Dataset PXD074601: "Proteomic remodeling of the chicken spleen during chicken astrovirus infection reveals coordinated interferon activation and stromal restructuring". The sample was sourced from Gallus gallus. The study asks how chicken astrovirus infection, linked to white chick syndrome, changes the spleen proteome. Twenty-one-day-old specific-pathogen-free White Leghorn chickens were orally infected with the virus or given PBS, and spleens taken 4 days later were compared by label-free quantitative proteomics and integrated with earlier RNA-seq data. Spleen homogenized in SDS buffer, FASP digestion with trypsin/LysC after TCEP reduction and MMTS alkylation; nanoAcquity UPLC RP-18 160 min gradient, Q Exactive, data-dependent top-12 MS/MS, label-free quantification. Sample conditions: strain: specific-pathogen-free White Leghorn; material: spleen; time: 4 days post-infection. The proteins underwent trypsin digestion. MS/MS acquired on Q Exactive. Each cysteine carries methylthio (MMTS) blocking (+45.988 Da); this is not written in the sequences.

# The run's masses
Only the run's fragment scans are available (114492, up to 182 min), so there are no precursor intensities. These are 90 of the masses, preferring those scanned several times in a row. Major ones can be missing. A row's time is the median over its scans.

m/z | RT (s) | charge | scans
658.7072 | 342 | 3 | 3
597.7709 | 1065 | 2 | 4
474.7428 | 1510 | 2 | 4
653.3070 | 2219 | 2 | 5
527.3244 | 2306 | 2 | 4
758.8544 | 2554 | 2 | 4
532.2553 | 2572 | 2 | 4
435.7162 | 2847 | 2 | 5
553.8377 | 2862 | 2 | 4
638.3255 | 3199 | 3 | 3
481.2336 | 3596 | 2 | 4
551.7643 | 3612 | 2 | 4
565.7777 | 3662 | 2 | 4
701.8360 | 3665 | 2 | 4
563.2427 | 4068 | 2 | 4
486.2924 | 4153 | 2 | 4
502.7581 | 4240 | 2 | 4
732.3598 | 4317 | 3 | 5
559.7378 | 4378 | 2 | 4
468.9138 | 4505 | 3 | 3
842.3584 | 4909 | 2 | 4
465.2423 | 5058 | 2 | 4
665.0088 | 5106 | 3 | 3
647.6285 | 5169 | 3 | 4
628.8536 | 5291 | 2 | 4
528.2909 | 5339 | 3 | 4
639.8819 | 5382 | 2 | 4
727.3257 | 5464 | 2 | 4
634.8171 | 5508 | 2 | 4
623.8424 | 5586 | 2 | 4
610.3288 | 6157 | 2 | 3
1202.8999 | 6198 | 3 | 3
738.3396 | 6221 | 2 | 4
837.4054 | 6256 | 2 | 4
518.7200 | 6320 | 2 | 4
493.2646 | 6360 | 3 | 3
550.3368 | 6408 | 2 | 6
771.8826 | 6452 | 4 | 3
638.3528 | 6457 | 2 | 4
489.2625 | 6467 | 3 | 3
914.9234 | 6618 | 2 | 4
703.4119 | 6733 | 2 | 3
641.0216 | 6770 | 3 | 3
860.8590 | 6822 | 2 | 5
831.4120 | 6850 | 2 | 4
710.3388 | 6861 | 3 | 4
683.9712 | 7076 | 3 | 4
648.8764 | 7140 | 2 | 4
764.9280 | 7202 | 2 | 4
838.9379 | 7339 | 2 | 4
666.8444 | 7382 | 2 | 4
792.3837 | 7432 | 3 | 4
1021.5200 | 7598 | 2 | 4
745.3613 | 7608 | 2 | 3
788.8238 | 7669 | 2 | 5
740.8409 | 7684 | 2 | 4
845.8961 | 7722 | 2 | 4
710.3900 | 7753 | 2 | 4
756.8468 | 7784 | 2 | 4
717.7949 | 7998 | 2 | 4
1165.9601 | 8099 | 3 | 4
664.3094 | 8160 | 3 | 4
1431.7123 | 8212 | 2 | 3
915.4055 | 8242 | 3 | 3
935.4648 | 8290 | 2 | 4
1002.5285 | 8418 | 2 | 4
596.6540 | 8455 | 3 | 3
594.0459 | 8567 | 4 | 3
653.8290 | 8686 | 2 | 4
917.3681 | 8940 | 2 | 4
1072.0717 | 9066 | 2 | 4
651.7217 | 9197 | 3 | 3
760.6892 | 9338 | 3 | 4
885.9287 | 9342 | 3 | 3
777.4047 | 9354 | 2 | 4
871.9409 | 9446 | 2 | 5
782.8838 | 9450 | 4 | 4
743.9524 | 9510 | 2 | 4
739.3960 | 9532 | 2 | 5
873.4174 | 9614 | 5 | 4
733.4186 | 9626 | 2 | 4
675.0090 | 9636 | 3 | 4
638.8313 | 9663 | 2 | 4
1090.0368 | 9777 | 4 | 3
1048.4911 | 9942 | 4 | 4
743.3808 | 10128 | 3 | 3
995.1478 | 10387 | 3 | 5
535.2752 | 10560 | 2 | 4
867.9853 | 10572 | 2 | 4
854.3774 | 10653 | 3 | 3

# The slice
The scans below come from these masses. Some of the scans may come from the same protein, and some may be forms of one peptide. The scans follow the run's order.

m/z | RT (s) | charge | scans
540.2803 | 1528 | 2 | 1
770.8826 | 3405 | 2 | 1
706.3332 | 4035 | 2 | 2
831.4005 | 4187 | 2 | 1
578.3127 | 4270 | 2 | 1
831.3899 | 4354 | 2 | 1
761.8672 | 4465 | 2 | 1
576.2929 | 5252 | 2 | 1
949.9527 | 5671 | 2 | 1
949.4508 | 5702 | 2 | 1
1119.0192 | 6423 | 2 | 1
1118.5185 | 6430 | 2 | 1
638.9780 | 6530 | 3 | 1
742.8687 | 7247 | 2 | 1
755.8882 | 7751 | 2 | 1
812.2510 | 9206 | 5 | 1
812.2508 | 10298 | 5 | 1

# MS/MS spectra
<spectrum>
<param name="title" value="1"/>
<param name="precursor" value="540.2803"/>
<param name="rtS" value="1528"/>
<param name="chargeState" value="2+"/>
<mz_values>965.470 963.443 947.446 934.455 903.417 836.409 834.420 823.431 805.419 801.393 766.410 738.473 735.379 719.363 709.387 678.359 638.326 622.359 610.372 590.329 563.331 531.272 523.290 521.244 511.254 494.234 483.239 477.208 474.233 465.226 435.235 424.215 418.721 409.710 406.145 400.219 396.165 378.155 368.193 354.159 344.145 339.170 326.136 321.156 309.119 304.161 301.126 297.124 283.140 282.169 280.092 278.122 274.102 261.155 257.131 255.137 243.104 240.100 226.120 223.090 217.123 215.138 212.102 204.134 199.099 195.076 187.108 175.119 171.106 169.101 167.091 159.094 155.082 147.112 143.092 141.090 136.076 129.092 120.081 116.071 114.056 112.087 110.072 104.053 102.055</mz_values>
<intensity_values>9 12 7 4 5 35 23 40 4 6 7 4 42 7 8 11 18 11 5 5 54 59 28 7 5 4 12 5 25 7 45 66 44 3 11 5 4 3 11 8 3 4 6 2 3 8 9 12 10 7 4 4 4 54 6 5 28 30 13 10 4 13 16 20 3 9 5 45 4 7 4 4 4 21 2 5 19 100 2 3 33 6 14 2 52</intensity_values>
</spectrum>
Fragment matches: y4 424.215, precursor-H2O(2+) 531.272, y3 261.155, y9 823.431, b2-NH3 240.100, y5 523.290, y1 147.112, y2 204.134, imm Y 136.076, b7-H2O 638.326, b3-NH3 297.124, y6 622.359, y7 709.387, y8 766.410, b8-H2O 801.393, y2-NH3 187.108, y9-H2O 805.419, y10-NH3 934.455
Match: QQGGSVVYGGK
Confidence in the match: confident, 99%
From: Alpha-aminoadipic semialdehyde dehydrogenase (ALDH7A1, A0A8V0X4A6)

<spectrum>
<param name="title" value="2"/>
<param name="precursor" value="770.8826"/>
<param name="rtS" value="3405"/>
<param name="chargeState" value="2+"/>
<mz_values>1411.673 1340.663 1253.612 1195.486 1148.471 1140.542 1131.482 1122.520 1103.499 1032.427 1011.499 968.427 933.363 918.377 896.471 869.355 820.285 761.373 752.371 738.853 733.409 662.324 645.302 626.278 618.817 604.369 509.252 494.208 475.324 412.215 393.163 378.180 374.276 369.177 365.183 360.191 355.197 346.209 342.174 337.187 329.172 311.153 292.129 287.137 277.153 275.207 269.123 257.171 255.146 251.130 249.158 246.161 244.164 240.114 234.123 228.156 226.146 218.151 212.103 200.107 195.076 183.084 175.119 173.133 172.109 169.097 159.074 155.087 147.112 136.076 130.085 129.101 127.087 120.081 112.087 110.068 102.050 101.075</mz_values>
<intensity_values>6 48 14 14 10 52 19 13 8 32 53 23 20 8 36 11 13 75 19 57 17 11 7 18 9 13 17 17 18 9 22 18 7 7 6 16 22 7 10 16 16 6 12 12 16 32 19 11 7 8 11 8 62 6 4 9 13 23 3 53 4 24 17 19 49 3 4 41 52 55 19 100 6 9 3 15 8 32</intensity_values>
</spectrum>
Fragment matches: y1-H2O 129.101, precursor-H2O(2+) 761.373, imm Y 136.076, y8 1011.499, y1 147.112, y9 1140.542, a2 172.109, y11 1340.663, y7 896.471, y2 275.207, y1-NH3 130.085, b3-H2O 269.123, b6-H2O 626.278, y4 475.324, y6 733.409, y10 1253.612, y5 604.369, y9-H2O 1122.520, b3 287.137, y11-NH3(2+) 662.324, b10-H2O 1148.471, b8-H2O 918.377, y3 374.276
Match: QASLEDYEETVKK via the M+1 peak
Confidence in the match: confident, 99%
From: Alpha-aminoadipic semialdehyde dehydrogenase (ALDH7A1, A0A8V0X4A6)

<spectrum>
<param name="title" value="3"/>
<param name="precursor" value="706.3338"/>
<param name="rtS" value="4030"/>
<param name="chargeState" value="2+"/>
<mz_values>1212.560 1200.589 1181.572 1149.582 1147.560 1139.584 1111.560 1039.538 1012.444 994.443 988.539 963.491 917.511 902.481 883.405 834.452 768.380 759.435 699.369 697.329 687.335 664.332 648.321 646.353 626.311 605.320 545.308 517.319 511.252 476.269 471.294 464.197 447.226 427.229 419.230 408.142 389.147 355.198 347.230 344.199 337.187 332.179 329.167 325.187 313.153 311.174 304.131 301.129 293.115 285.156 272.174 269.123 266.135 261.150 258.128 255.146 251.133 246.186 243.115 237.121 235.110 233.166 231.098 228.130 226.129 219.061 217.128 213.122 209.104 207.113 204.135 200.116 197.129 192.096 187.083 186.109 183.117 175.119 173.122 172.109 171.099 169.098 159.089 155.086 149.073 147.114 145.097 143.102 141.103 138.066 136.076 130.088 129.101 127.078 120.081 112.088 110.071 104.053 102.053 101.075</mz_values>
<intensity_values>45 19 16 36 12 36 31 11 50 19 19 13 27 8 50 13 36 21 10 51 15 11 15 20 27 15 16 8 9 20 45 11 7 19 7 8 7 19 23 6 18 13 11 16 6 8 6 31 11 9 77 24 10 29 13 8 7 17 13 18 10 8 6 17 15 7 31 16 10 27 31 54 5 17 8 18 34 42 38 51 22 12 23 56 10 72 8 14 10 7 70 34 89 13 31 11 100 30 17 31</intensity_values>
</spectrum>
Fragment matches: y1 147.114, imm Y 136.076, a2 172.109, precursor-H2O(2+) 697.329, y8 1012.444, y7 883.405, y10 1212.560, y6 768.380, y1-NH3 130.088, b3-H2O 269.123, y3 347.230, y4 476.269, y8-H2O 994.443, y2 246.186, y5 605.320, b5-H2O 511.252, int. EDY 408.142
Match: QASLEDYEETVK
Confidence in the match: confident, 99%
From: Alpha-aminoadipic semialdehyde dehydrogenase (ALDH7A1, A0A8V0X4A6)

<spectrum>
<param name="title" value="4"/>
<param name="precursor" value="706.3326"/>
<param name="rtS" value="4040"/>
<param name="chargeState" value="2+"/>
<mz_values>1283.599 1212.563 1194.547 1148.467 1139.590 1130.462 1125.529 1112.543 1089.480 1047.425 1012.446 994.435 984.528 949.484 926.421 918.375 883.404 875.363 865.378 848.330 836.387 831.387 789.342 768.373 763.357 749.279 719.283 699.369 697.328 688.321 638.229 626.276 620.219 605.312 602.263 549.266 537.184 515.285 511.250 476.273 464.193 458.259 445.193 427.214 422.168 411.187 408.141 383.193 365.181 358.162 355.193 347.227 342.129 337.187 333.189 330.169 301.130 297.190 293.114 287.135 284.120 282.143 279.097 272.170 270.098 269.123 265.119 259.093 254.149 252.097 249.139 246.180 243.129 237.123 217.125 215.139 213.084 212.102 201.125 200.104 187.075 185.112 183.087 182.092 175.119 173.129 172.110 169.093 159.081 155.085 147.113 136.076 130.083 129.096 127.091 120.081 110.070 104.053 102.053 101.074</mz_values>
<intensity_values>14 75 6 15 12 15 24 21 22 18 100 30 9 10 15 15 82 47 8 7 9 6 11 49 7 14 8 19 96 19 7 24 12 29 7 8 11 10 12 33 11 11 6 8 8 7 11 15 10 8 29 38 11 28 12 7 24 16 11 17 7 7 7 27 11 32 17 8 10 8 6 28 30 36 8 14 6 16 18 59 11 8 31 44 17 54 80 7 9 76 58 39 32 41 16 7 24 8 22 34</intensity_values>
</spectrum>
The same precursor as scan 3 and at about the same time. Recurring here: scan 3's y2, y3, y4, y5, y6, y7, y8 and y10.
Fragment matches: y8 1012.446, precursor-H2O(2+) 697.328, y7 883.404, a2 172.110, y10 1212.563, b2 200.104, y1 147.113, int. SL-CO 173.129, y6 768.373, b2-H2O 182.092, imm Y 136.076, y3 347.227, y4 476.273, b3-H2O 269.123, y8-H2O 994.435, y5 605.312, y2 246.180, b6-H2O 626.276, y9 1125.529, int. SL 201.125, b9-H2O 1047.425, int. YE-CO 265.119, b3 287.135, b10-H2O 1148.467, b8-H2O 918.375, b4-NH3 383.193, y11 1283.599, b5-H2O 511.250, y4-H2O 458.259, int. YE 293.114, int. EDYE 537.184, b7-H2O 789.342, int. EDY 408.141, int. EE 259.093, int. LED 358.162, int. DY 279.097, int. SLED 445.193, y10-H2O 1194.547
Match: QASLEDYEETVK
Confidence in the match: confident, 99%
From: Alpha-aminoadipic semialdehyde dehydrogenase (ALDH7A1, A0A8V0X4A6)

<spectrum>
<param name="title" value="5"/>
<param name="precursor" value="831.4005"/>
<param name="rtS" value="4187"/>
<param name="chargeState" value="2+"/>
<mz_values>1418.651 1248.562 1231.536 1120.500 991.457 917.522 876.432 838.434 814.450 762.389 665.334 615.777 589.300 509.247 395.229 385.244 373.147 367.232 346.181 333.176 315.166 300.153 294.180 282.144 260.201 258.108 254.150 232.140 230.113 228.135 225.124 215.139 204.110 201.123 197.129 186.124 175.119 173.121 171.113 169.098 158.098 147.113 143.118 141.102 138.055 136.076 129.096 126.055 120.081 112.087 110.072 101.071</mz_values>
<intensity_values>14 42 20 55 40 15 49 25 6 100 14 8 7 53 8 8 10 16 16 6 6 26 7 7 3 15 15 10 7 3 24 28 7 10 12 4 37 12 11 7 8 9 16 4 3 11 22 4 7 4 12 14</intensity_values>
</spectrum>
Fragment matches: y7 762.389, y10 1120.500, y4 509.247, y8 876.432, y11 1248.562, y9 991.457, y1 175.119, a2 215.139, b3 300.153, b2-H2O 225.124, y11-NH3 1231.536, y3 346.181, int. LG-CO 143.118, int. PGV 254.150, int. QE 258.108, y13 1418.651, imm Q 101.071, y6 665.334, imm Y 136.076, int. LG 171.113, y2 232.140, b4-H2O 395.229, y11-H2O(2+) 615.777, int. QE-CO 230.113, b3-H2O 282.144, imm R-NH3 112.087
Match: ELGLQEDNPGVYNGR via the M+1 peak
Confidence in the match: confident, 99%
From: Alpha-aminoadipic semialdehyde dehydrogenase (ALDH7A1, A0A8V0X4A6)

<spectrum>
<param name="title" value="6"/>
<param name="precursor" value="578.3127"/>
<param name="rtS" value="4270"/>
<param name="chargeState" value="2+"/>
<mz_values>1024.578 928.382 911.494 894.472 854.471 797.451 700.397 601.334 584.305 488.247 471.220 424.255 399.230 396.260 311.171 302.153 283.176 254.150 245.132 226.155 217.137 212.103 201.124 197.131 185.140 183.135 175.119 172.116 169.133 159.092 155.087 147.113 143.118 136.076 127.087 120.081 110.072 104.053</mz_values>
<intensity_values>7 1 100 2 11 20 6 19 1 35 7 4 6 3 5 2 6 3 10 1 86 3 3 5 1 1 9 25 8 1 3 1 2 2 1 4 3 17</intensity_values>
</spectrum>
Fragment matches: y9 911.494, a2 217.137, y4 488.247, y7 797.451, y5 601.334, imm M 104.053, y8 854.471, b2 245.132, y1 175.119, int. PV-CO 169.133, y4-NH3 471.220, y10 1024.578, y6 700.397, y7(2+) 399.230, int. PV 197.131, int. GGPV 311.171, int. GGP 212.103, int. GPV 254.150, b3 302.153, y9-NH3 894.472, y5-NH3 584.305
Match: MIGGPVLPSER
Confidence in the match: confident, 99%
From: Alpha-aminoadipic semialdehyde dehydrogenase (ALDH7A1, A0A8V0X4A6)

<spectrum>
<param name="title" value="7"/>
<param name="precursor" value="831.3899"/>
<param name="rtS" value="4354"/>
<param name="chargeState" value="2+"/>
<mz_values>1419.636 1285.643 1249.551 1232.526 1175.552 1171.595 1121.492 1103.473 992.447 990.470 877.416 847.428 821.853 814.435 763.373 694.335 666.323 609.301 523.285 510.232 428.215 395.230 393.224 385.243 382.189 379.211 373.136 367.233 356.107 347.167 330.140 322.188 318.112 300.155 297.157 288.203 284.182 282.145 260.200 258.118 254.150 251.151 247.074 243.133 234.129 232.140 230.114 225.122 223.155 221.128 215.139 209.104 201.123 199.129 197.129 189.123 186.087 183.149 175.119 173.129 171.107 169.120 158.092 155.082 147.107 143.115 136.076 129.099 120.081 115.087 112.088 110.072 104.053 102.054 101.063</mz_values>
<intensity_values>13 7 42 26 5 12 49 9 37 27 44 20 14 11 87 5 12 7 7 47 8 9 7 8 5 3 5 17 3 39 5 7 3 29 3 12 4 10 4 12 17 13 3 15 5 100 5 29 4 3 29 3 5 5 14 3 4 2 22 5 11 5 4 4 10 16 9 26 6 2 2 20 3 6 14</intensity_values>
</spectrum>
Fragment matches: y2 232.140, y7 763.373, y10 1121.492, y4 510.232, y8 877.416, y11 1249.551, y3 347.167, y9 992.447, b3 300.155, a2 215.139, b2-H2O 225.122, y11-NH3 1232.526, y1 175.119, int. PGV 254.150, b2 243.133, y13 1419.636, y6 666.323, b3-H2O 282.145, imm Y 136.076, y10-H2O 1103.473, b4-H2O 395.230, int. GLQE 428.215, b5-H2O 523.285, y5 609.301, a1 102.054, int. QED 373.136, y3-NH3 330.140, y7(2+) 382.189, int. PG 155.082, y1-NH3 158.092, imm R-NH3 112.088
Match: ELGLQEDNPGVYN[+0.9840]GR
Confidence in the match: confident, 99%
From: Alpha-aminoadipic semialdehyde dehydrogenase (ALDH7A1, A0A8V0X4A6)

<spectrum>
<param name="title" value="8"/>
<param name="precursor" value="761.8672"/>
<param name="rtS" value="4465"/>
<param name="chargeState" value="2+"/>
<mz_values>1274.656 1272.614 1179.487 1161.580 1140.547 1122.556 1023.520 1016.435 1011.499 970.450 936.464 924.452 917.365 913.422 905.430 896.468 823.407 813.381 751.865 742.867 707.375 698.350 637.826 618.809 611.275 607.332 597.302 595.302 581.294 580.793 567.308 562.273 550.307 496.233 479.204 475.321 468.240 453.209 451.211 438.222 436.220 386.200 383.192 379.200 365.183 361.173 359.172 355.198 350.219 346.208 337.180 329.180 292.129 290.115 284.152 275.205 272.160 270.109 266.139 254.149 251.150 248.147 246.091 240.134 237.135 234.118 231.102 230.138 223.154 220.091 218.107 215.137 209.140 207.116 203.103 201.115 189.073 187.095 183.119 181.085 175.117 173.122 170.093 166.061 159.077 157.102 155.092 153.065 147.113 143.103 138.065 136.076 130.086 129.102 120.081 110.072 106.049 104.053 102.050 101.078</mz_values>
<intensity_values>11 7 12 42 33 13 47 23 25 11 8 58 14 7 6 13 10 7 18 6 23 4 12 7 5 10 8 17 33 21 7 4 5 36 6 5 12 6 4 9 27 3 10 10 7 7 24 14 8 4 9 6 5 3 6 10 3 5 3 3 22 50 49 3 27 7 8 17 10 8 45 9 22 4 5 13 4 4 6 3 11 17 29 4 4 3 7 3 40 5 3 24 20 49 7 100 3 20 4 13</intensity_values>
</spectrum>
Fragment matches: y1-H2O 129.102, y1 147.113, y9 1140.547, y8 1011.499, imm Y 136.076, y1-NH3 130.086, a4 355.198, y7 896.468, b4 383.192, y2 275.205, y10-NH3(2+) 618.809, b4-H2O 365.183, y4 475.321, b3 270.109
Match: [-17.0265]-QASLEDYEETVKK
Confidence in the match: probable, 90%
From: Alpha-aminoadipic semialdehyde dehydrogenase (ALDH7A1, A0A8V0X4A6)

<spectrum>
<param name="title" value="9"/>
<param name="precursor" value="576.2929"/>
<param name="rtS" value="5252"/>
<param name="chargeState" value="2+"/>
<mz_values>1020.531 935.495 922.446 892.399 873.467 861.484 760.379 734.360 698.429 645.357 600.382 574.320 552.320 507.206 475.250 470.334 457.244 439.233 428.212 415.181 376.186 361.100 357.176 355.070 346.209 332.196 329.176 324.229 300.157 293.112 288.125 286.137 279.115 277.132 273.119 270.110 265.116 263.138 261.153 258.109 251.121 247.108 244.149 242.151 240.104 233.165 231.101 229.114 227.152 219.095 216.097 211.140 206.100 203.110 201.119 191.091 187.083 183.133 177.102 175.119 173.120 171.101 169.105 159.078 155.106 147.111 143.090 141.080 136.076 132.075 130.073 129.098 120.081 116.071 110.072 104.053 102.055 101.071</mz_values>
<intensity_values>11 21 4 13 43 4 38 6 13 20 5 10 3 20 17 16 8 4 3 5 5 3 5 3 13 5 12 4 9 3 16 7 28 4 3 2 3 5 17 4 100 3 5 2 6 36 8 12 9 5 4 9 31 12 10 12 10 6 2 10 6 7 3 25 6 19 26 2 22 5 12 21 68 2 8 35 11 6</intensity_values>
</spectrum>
Fragment matches: a2 251.121, imm F 120.081, y8 873.467, y7 760.379, imm M 104.053, b2 279.115, y6 645.357, y1 147.111, y4 475.250, y3 346.209, y3-NH3 329.176, imm E 102.055, y9 1020.531, y5 574.320, int. LDA 300.157, y4-H2O 457.244, int. DAV 286.137, imm Q 101.071, int. VEQ 357.176, int. DAVE 415.181, int. FLD 376.186, int. EQ 258.109, int. AVEQ 428.212
Match: MFLDAVEQAK
Confidence in the match: confident, 99%
From: Alpha-aminoadipic semialdehyde dehydrogenase (ALDH7A1, A0A8V0X4A6)

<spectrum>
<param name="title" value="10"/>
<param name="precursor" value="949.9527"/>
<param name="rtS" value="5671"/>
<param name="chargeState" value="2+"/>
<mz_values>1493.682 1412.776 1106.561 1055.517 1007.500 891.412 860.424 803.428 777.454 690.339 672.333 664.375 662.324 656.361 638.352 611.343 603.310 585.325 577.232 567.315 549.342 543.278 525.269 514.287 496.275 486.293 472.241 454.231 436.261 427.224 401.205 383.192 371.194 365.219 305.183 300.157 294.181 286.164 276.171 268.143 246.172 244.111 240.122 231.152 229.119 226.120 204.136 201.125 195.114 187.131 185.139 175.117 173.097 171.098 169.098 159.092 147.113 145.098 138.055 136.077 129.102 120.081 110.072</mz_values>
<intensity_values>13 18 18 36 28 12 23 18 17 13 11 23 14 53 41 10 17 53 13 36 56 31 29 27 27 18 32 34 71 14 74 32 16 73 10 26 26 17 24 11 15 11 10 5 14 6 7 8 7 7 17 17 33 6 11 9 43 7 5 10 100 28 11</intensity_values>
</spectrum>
Fragment matches: y1-H2O 129.102, y1 147.113, y4-NH3 472.241, y8 1007.500, imm F 120.081, b2 276.171, y7 860.424, y9 1106.561, y5 603.310, y12 1493.682, b7 891.412, imm W 159.092
Match: FKEEEEVFAWNNEVK via the M+1 peak
Confidence in the match: confident, 99%
From: Alpha-aminoadipic semialdehyde dehydrogenase (ALDH7A1, A0A8V0X4A6)

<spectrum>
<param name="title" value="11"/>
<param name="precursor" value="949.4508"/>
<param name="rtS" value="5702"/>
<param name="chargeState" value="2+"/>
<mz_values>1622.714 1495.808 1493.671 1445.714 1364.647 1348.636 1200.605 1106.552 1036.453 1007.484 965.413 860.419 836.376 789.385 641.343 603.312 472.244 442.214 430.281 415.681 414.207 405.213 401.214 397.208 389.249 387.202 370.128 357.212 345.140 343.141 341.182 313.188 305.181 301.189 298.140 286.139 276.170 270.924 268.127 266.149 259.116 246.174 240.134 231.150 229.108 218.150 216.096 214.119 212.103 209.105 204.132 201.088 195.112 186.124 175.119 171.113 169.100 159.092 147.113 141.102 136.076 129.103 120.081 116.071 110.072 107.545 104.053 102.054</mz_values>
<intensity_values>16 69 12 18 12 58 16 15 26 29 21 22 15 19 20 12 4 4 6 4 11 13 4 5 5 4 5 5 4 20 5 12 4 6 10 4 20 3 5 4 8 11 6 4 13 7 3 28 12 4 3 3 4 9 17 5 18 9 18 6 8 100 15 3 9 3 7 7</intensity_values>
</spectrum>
Fragment matches: y1-H2O 129.103, y8 1007.484, y7 860.419, b2 276.170, y6 789.385, y1 147.113, y13 1622.714, imm F 120.081, y9 1106.552, b3 405.213, y11 1364.647, y5 603.312, y12 1493.671, imm W 159.092, imm E 102.054, y3-H2O 357.212, y4-NH3 472.244, b3-H2O 387.202
Match: FKEEEEVFAWNNEVK
Confidence in the match: confident, 99%
From: Alpha-aminoadipic semialdehyde dehydrogenase (ALDH7A1, A0A8V0X4A6)

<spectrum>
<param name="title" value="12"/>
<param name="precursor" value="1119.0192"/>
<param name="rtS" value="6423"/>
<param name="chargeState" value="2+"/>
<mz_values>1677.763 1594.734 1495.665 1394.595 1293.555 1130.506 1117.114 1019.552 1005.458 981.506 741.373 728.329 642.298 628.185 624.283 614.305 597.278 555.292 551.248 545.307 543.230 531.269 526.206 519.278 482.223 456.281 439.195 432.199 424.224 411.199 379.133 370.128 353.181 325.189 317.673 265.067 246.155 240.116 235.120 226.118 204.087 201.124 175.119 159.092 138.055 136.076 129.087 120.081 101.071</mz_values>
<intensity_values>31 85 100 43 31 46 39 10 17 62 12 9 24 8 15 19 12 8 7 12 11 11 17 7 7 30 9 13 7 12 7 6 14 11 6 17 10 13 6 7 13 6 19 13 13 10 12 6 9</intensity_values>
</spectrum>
Fragment matches: y13 1495.665, y14 1594.734, y9 981.506, y10 1130.506, b7 642.298, a7 614.305, y1 175.119, b6-NH3 526.206, b7-H2O 624.283, imm W 159.092, b8 741.373, b6 543.230, imm Y 136.076, y2 246.155, imm Q 101.071, int. VT 201.124
Match: WGGGGQVVTTYCPANNEPIAR via the M+1 peak
Confidence in the match: probable, 90%
From: Alpha-aminoadipic semialdehyde dehydrogenase (ALDH7A1, A0A8V0X4A6)

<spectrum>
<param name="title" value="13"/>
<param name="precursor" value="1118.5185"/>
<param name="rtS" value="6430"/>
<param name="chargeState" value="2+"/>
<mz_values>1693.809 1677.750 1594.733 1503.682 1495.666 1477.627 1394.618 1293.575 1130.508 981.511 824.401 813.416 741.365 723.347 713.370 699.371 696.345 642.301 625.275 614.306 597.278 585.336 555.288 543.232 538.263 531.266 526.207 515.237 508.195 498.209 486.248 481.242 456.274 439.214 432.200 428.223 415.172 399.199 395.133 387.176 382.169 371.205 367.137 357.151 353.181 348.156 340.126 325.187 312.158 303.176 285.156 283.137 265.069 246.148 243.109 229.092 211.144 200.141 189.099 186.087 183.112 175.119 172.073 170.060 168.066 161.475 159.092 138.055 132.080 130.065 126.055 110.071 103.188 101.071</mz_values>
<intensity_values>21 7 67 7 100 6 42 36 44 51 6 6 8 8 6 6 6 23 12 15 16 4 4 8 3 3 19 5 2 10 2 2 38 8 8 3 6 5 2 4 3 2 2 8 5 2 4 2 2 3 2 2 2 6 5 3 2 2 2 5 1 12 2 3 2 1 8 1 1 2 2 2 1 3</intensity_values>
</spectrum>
Fragment matches: y13 1495.666, y14 1594.733, y9 981.511, y10 1130.508, y12 1394.618, y11 1293.575, b7 642.301, y15 1693.809, b6-NH3 526.207, a7 614.306, b7-NH3 625.275, y1 175.119, b8 741.365, b6 543.232, imm W 159.092, b9-H2O 824.401, y7 813.416, b5 415.172, a8 713.370, y6 699.371, int. GGQ 243.109, int. GQ 186.087, a6 515.237, y5 585.336, a5 387.176, imm Q 101.071, int. NN 229.092, int. PI 211.144, int. GQV 285.156, int. GGG 172.073, int. PAN 283.137
Match: WGGGGQVVTTYCPANNEPIAR
Confidence in the match: confident, 99%
From: Alpha-aminoadipic semialdehyde dehydrogenase (ALDH7A1, A0A8V0X4A6)

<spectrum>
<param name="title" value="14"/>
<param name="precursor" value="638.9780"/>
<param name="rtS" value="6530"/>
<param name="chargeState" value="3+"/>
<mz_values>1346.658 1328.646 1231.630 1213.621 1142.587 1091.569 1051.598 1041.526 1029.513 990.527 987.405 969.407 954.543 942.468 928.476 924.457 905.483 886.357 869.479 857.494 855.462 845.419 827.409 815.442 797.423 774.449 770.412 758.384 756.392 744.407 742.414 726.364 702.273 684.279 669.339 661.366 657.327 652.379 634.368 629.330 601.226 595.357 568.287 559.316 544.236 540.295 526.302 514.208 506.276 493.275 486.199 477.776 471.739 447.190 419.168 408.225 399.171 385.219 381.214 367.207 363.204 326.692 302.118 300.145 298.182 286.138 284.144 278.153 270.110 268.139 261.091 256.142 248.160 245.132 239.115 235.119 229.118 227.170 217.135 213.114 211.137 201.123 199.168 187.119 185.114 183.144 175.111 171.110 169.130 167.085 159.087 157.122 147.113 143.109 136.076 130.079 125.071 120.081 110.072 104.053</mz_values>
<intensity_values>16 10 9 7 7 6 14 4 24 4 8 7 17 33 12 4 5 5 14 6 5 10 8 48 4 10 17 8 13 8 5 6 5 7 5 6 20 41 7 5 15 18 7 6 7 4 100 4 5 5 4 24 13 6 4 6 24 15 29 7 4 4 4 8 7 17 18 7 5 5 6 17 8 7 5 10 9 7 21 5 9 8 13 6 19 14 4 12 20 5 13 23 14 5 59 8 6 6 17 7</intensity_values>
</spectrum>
Fragment matches: imm Y 136.076, y7 815.442, y6 652.379, y5 595.357, b3 286.138, imm H 110.072, y12 1346.658, int. PWDSD 601.226, y3 385.219, y1 147.113, b2 171.110, y12-H2O 1328.646, y11 1231.630, b9 987.405, y2 248.160, y3-H2O 367.207, y6-H2O 634.368, y5(2+) 298.182, y11-H2O 1213.621, y7(2+) 408.225, int. PWDSDT 702.273, int. GDP 270.110, b8 886.357, y6(2+) 326.692, int. PWDS 486.199, y7-H2O 797.423
Match: IGDPWDSDTLYGPLHTK
Confidence in the match: confident, 99%
From: Alpha-aminoadipic semialdehyde dehydrogenase (ALDH7A1, A0A8V0X4A6)

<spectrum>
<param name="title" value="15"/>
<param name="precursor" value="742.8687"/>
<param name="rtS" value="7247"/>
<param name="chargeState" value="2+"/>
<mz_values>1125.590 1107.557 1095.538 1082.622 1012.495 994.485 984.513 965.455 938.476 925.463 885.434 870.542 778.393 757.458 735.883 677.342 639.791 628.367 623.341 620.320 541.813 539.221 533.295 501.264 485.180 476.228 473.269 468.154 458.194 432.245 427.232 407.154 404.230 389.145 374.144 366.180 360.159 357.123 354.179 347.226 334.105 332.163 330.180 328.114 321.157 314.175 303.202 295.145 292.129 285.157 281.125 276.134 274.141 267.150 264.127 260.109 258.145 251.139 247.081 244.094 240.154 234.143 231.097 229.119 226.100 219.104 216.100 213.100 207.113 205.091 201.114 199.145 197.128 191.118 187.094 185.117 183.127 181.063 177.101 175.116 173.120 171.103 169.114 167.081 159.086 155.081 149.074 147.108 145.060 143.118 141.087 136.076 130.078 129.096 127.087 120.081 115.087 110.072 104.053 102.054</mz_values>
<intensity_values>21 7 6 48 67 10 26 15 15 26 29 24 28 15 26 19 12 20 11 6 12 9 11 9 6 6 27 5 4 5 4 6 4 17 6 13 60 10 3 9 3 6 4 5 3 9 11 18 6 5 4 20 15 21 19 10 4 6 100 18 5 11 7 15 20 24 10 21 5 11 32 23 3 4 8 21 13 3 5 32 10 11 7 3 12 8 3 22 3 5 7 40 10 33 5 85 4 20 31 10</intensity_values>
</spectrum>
Fragment matches: imm F 120.081, y10 1012.495, b3 360.159, imm M 104.053, y8 778.393, y9 925.463, y7 677.342, y3 303.202, y5 533.295, imm E 102.054, y10-H2O 994.485, a3 332.163, y6 620.320, y4 432.245
Match: MDLLSFTGSTEVGK
Confidence in the match: confident, 99%
From: Alpha-aminoadipic semialdehyde dehydrogenase (ALDH7A1, A0A8V0X4A6)

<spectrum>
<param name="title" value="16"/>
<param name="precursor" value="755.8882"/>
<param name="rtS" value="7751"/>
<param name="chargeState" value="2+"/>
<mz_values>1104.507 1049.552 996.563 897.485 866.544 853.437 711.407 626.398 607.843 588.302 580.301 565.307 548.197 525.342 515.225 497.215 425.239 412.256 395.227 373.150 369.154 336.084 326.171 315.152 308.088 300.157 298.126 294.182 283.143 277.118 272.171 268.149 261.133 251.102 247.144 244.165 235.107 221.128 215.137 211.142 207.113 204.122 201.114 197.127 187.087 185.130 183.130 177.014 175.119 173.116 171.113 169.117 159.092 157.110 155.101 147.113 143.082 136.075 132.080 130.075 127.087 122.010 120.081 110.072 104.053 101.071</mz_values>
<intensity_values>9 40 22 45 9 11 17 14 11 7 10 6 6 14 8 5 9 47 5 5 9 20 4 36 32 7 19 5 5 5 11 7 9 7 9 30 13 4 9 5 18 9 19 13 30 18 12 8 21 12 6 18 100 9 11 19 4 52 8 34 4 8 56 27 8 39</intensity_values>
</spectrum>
Fragment matches: imm W 159.092, y4 412.256, y8 897.485, imm Q 101.071, y2 244.165, y9 996.563, y1 147.113, y7 711.407, y5 525.342, b3-H2O 369.154, b4 515.225, int. ADI 300.157, int. WAD 373.150, b4-H2O 497.215, y4-NH3 395.227, int. DIP 326.171
Match: EAWQVWADIPAPK
Confidence in the match: confident, 99%
From: Alpha-aminoadipic semialdehyde dehydrogenase (ALDH7A1, A0A8V0X4A6)

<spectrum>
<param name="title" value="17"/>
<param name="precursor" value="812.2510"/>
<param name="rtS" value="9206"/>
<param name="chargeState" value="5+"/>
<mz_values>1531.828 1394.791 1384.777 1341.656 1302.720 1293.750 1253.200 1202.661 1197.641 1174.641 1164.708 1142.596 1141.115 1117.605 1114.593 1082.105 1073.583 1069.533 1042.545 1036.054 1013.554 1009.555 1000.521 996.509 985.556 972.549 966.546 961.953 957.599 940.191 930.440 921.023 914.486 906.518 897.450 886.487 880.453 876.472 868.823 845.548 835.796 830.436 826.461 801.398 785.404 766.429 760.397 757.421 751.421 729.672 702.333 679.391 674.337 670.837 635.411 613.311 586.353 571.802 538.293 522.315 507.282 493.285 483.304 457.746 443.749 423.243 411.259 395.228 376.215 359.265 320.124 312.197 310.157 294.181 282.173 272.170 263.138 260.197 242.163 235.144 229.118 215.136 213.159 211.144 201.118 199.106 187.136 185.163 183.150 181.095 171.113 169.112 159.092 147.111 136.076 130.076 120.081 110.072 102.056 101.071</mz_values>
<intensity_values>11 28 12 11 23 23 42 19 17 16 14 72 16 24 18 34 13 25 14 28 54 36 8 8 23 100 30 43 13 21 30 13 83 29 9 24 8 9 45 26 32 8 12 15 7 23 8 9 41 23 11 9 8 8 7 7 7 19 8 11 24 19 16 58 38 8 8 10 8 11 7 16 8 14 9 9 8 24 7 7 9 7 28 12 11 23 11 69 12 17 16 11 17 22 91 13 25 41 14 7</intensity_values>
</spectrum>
Fragment matches: y27(3+) 972.549, imm Y 136.076, b8 914.486, b10 1142.596, a2 185.163, b8(2+) 457.746, b9 1013.554, y24(3+) 868.823, y23(2+) 1253.200, b7 751.421, imm H 110.072, y19(2+) 1082.105, y23(3+) 835.796, y25(3+) 906.518, y12 1394.791, b2 213.159, y7 845.548, imm F 120.081, y20(2+) 1117.605, a8 886.487, y2 260.197, b9(2+) 507.282, int. PT 199.106, a9 985.556, y13(2+) 766.429, y24(2+) 1302.720, y11 1293.750, y1 147.111, y26(3+) 940.191, y22(2+) 1202.661, b10(2+) 571.802, a10 1114.593, int. GL 171.113, b4 483.304, imm E 102.056, y10 1164.708, b20(2+) 1073.583, y16(2+) 921.023, int. PI 211.144, int. PI-CO 183.150, y3 359.265, b5-NH3(2+) 282.173, int. VE 229.118, y13-H2O(2+) 757.421, b8-NH3 897.450, int. PTIV 411.259, int. YV 263.138, b7(2+) 376.215, y5 635.411, int. YV-CO 235.144
Match: VINRPGNYVEPTIVTGLAHNAPIVHTETFAPILYVLK
Confidence in the match: confident, 99%
From: Alpha-aminoadipic semialdehyde dehydrogenase (ALDH7A1, A0A8V0X4A6)

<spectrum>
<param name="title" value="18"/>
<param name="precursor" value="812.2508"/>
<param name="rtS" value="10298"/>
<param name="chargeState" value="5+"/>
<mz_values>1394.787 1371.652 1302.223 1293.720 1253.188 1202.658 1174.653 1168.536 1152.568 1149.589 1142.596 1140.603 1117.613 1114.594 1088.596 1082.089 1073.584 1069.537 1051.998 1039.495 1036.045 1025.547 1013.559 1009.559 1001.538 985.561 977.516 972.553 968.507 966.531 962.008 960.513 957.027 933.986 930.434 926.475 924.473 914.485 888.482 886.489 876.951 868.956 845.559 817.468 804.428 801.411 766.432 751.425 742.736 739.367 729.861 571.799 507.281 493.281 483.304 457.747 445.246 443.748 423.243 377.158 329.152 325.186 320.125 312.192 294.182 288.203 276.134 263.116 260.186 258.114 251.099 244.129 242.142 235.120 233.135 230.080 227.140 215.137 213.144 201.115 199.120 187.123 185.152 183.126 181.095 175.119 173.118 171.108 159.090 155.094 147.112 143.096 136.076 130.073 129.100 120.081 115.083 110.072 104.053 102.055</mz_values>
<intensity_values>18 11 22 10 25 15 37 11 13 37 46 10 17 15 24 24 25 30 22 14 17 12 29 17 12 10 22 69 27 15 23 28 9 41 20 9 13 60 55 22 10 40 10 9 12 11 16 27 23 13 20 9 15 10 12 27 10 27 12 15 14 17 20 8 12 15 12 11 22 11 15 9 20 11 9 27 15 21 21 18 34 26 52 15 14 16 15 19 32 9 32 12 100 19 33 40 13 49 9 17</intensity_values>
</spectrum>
Same precursor as scan 17, but 18 min later. Recurring here: that scan's y7, y12, y13(2+), y19(2+), y20(2+), y22(2+), y23(2+) and y27(3+).
Fragment matches: imm Y 136.076, y27(3+) 972.553, b8 914.485, b25(3+) 888.482, imm H 110.072, b10 1142.596, imm F 120.081, y1 147.112, b9 1013.559, b8(2+) 457.747, b7 751.425, b20(2+) 1073.584, y23(2+) 1253.188, y19(2+) 1082.089, a8 886.489, y12 1394.787, y20(2+) 1117.613, imm E 102.055, y13(2+) 766.432, y22(2+) 1202.658, b9(2+) 507.281, a10 1114.594, b4 483.304, int. PTI-H2O 294.182, y11 1293.720, y7 845.559, a9 985.561, b10(2+) 571.799, int. PTI 312.192
Match: VINRPGNYVEPTIVTGLAHNAPIVHTETFAPILYVLK
Confidence in the match: probable, 90%
From: Alpha-aminoadipic semialdehyde dehydrogenase (ALDH7A1, A0A8V0X4A6)

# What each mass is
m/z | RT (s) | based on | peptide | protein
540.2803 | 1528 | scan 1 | QQGGSVVYGGK | ALDH7A1
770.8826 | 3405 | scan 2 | QASLEDYEETVKK via the M+1 peak | ALDH7A1
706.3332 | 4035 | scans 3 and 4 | QASLEDYEETVK | ALDH7A1
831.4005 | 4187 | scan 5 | ELGLQEDNPGVYNGR via the M+1 peak | ALDH7A1
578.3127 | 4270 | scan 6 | MIGGPVLPSER | ALDH7A1
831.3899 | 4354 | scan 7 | ELGLQEDNPGVYN[+0.9840]GR | ALDH7A1
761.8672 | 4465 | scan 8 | [-17.0265]-QASLEDYEETVKK | ALDH7A1
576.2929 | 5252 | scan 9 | MFLDAVEQAK | ALDH7A1
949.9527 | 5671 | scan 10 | FKEEEEVFAWNNEVK via the M+1 peak | ALDH7A1
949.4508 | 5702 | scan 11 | FKEEEEVFAWNNEVK | ALDH7A1
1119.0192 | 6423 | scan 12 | WGGGGQVVTTYCPANNEPIAR via the M+1 peak | ALDH7A1
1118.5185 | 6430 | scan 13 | WGGGGQVVTTYCPANNEPIAR | ALDH7A1
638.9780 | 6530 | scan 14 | IGDPWDSDTLYGPLHTK | ALDH7A1
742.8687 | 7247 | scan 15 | MDLLSFTGSTEVGK | ALDH7A1
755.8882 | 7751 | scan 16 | EAWQVWADIPAPK | ALDH7A1
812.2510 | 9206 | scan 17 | VINRPGNYVEPTIVTGLAHNAPIVHTETFAPILYVLK | ALDH7A1
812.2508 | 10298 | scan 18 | VINRPGNYVEPTIVTGLAHNAPIVHTETFAPILYVLK | ALDH7A1

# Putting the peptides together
- Scans 1, 2, 3, 4, 5, 6, 7, 8, 9, 10, 11, 12, 13, 14, 15, 16, 17 and 18: 12 peptides of Alpha-aminoadipic semialdehyde dehydrogenase (ALDH7A1, A0A8V0X4A6). These scans cover residues 41-76, 79-91, 94-106, 160-170, 264-277, 356-372 and 377-449 of its 536 residues.